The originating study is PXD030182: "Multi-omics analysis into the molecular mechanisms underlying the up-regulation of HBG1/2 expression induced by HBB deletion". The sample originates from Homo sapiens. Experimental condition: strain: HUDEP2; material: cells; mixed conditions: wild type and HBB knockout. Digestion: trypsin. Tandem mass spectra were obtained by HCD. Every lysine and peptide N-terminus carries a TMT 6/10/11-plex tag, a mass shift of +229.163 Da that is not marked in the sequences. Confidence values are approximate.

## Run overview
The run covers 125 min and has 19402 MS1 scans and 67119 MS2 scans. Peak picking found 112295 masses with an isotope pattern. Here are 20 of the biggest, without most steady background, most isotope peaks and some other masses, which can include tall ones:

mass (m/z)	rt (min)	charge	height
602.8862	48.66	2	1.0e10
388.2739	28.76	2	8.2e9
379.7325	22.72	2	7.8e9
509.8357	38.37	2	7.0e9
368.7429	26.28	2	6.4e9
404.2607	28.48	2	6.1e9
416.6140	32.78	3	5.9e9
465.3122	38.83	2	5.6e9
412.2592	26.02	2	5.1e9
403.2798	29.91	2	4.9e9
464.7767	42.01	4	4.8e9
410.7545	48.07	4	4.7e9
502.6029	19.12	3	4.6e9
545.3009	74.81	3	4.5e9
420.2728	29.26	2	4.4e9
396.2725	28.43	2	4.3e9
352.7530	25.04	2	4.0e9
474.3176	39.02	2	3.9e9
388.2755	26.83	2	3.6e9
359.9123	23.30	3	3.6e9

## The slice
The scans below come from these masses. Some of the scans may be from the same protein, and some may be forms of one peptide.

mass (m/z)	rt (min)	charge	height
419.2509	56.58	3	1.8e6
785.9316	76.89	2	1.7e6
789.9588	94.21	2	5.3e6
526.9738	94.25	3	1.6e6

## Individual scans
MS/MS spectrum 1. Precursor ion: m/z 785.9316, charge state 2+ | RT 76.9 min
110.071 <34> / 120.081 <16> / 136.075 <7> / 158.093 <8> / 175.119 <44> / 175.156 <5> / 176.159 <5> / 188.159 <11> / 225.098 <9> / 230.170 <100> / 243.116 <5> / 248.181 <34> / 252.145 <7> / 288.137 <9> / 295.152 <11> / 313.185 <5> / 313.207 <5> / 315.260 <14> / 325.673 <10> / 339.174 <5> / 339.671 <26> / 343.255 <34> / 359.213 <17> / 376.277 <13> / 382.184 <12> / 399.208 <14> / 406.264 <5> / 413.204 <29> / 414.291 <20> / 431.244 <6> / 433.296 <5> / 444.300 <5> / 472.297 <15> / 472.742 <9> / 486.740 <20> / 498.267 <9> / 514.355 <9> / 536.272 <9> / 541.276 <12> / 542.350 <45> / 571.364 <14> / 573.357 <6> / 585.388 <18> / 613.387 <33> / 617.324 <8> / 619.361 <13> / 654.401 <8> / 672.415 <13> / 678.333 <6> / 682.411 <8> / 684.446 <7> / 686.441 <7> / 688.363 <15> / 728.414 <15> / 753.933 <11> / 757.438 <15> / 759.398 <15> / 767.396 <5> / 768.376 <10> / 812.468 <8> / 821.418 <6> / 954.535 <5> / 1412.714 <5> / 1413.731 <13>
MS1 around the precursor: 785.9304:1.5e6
Candidate: GGSWAAPSLPSGVR - 0.90
Peaks accounted for: {"y1-NH3": 158.093, "y1": 175.119, "whole tag": 230.170, "b3": 431.244, "y5-NH3": 498.267, "b4": 617.324, "b5": 688.363, "b6": 759.398, "y8": 812.468, "y10": 954.535}

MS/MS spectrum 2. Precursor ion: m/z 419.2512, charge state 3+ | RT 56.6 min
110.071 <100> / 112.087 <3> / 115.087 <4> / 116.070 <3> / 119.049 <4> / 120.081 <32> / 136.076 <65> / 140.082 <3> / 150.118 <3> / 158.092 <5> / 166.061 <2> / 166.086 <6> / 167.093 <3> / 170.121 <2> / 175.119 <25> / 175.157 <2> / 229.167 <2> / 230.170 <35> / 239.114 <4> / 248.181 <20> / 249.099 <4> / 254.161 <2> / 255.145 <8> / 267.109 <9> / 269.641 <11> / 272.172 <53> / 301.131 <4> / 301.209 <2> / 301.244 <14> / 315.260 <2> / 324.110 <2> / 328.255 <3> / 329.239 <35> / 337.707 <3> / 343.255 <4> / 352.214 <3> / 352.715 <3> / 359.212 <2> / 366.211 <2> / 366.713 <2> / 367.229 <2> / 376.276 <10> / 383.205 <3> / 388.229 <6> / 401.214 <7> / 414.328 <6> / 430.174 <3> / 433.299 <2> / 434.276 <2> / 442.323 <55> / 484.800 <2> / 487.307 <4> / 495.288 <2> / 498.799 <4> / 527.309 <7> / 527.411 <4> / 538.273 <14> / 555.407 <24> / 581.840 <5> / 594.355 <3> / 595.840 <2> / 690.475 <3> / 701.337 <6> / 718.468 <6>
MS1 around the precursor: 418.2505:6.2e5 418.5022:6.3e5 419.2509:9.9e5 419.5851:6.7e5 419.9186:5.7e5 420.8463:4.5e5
Candidate: VLLYHEPR - 0.99
Peaks accounted for: {"imm. H": 110.071, "imm. R-NH3": 112.087, "imm. Y": 136.076, "y1-NH3": 158.092, "y1": 175.119, "whole tag": 230.170, "int(HE-CO)": 239.114, "int(HE-H2O)": 249.099, "y2-H2O": 254.161, "y2-NH3": 255.145, "int(HE)": 267.109, "y4²⁺": 269.641, "y2": 272.172, "int(YH)": 301.131, "a1": 301.244, "b1": 329.239, "y3-H2O": 383.205, "y3": 401.214, "a2": 414.328, "int(YHE)": 430.174, "b2": 442.323, "a3": 527.411, "y4": 538.273, "b3": 555.407, "a4": 690.475, "y5": 701.337, "b4": 718.468}

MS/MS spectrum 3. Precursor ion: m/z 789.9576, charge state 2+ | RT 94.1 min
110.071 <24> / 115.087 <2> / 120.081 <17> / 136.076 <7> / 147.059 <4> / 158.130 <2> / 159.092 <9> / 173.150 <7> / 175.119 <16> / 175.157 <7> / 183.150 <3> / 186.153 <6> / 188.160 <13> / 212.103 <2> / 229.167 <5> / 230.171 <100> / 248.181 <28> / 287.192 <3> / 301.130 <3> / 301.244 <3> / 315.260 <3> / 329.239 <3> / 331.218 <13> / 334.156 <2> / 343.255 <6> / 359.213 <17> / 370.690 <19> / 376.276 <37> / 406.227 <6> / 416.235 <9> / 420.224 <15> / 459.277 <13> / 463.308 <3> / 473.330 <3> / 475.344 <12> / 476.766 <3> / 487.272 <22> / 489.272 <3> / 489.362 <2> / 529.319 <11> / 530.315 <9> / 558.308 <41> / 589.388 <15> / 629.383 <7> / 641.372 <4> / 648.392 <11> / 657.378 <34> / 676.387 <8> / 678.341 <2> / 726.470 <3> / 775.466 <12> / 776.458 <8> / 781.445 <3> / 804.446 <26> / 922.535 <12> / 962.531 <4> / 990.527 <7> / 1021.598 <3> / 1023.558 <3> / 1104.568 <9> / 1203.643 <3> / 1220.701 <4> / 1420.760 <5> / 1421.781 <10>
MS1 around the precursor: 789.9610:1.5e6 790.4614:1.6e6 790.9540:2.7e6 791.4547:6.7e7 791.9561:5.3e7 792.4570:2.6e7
Candidate: EGAAVFWNVK - 0.99
Peaks accounted for: {"imm. F": 120.081, "imm. W": 159.092, "whole tag": 230.171, "int(WN)": 301.130, "a1": 331.218, "int(FW)": 334.156, "b1": 359.213, "y1": 376.276, "b2": 416.235, "a3": 459.277, "y2": 475.344, "b3": 487.272, "a4": 530.315, "b4": 558.308, "y3": 589.388, "a5": 629.383, "b5": 657.378, "y4": 775.466, "p-NH3²⁺": 781.445, "b6": 804.446, "y5": 922.535, "a7": 962.531, "b7": 990.527, "y6": 1021.598, "b8": 1104.568, "b9": 1203.643, "y9": 1220.701}

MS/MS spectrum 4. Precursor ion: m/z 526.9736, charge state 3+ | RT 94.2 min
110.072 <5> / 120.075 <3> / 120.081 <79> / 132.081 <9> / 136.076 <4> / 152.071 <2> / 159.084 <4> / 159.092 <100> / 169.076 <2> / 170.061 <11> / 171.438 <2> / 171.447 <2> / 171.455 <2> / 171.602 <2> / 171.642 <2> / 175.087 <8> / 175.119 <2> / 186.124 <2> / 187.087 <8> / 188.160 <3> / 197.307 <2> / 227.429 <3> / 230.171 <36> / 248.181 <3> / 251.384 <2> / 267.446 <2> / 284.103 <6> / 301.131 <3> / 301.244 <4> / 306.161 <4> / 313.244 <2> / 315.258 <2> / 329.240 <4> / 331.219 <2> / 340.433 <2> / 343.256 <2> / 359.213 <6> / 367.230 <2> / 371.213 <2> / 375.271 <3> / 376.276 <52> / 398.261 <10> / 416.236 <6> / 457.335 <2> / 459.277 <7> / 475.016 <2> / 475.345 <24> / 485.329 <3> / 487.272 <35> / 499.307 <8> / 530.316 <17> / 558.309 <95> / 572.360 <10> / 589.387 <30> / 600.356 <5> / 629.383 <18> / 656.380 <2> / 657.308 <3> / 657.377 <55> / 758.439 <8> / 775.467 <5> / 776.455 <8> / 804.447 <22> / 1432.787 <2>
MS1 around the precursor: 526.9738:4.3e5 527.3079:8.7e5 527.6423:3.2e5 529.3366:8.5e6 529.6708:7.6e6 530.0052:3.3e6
The same neutral mass as scan 3, in a different charge state and at about the same time. Recurring here: scan 3's b3, b4, b5, b6, y1, y2, y3 and y4.
Candidate: EGAAVFWNVK - 0.99
Peaks accounted for: {"imm. F": 120.081, "imm. W": 159.092, "whole tag": 230.171, "int(WN)": 301.131, "a1": 331.219, "b1": 359.213, "y1": 376.276, "b2": 416.236, "y2-H2O": 457.335, "a3": 459.277, "y2": 475.345, "b3": 487.272, "a4": 530.316, "b4": 558.309, "y3-NH3": 572.360, "y3": 589.387, "a5": 629.383, "b5": 657.377, "y4-NH3": 758.439, "y4": 775.467, "a6": 776.455, "b6": 804.447}

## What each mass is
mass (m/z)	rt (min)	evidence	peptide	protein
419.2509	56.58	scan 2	VLLYHEPR	PWWP3A
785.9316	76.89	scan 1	GGSWAAPSLPSGVR	PWWP3A
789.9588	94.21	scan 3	EGAAVFWNVK	RMND1
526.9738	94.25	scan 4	EGAAVFWNVK	RMND1

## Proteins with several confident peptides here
- Scans 1 and 2: 2 peptides of PWWP domain-containing DNA repair factor 3A (PWWP3A, Q2TAK8). These scans cover residues 247-260 and 400-407 of its 710 residues.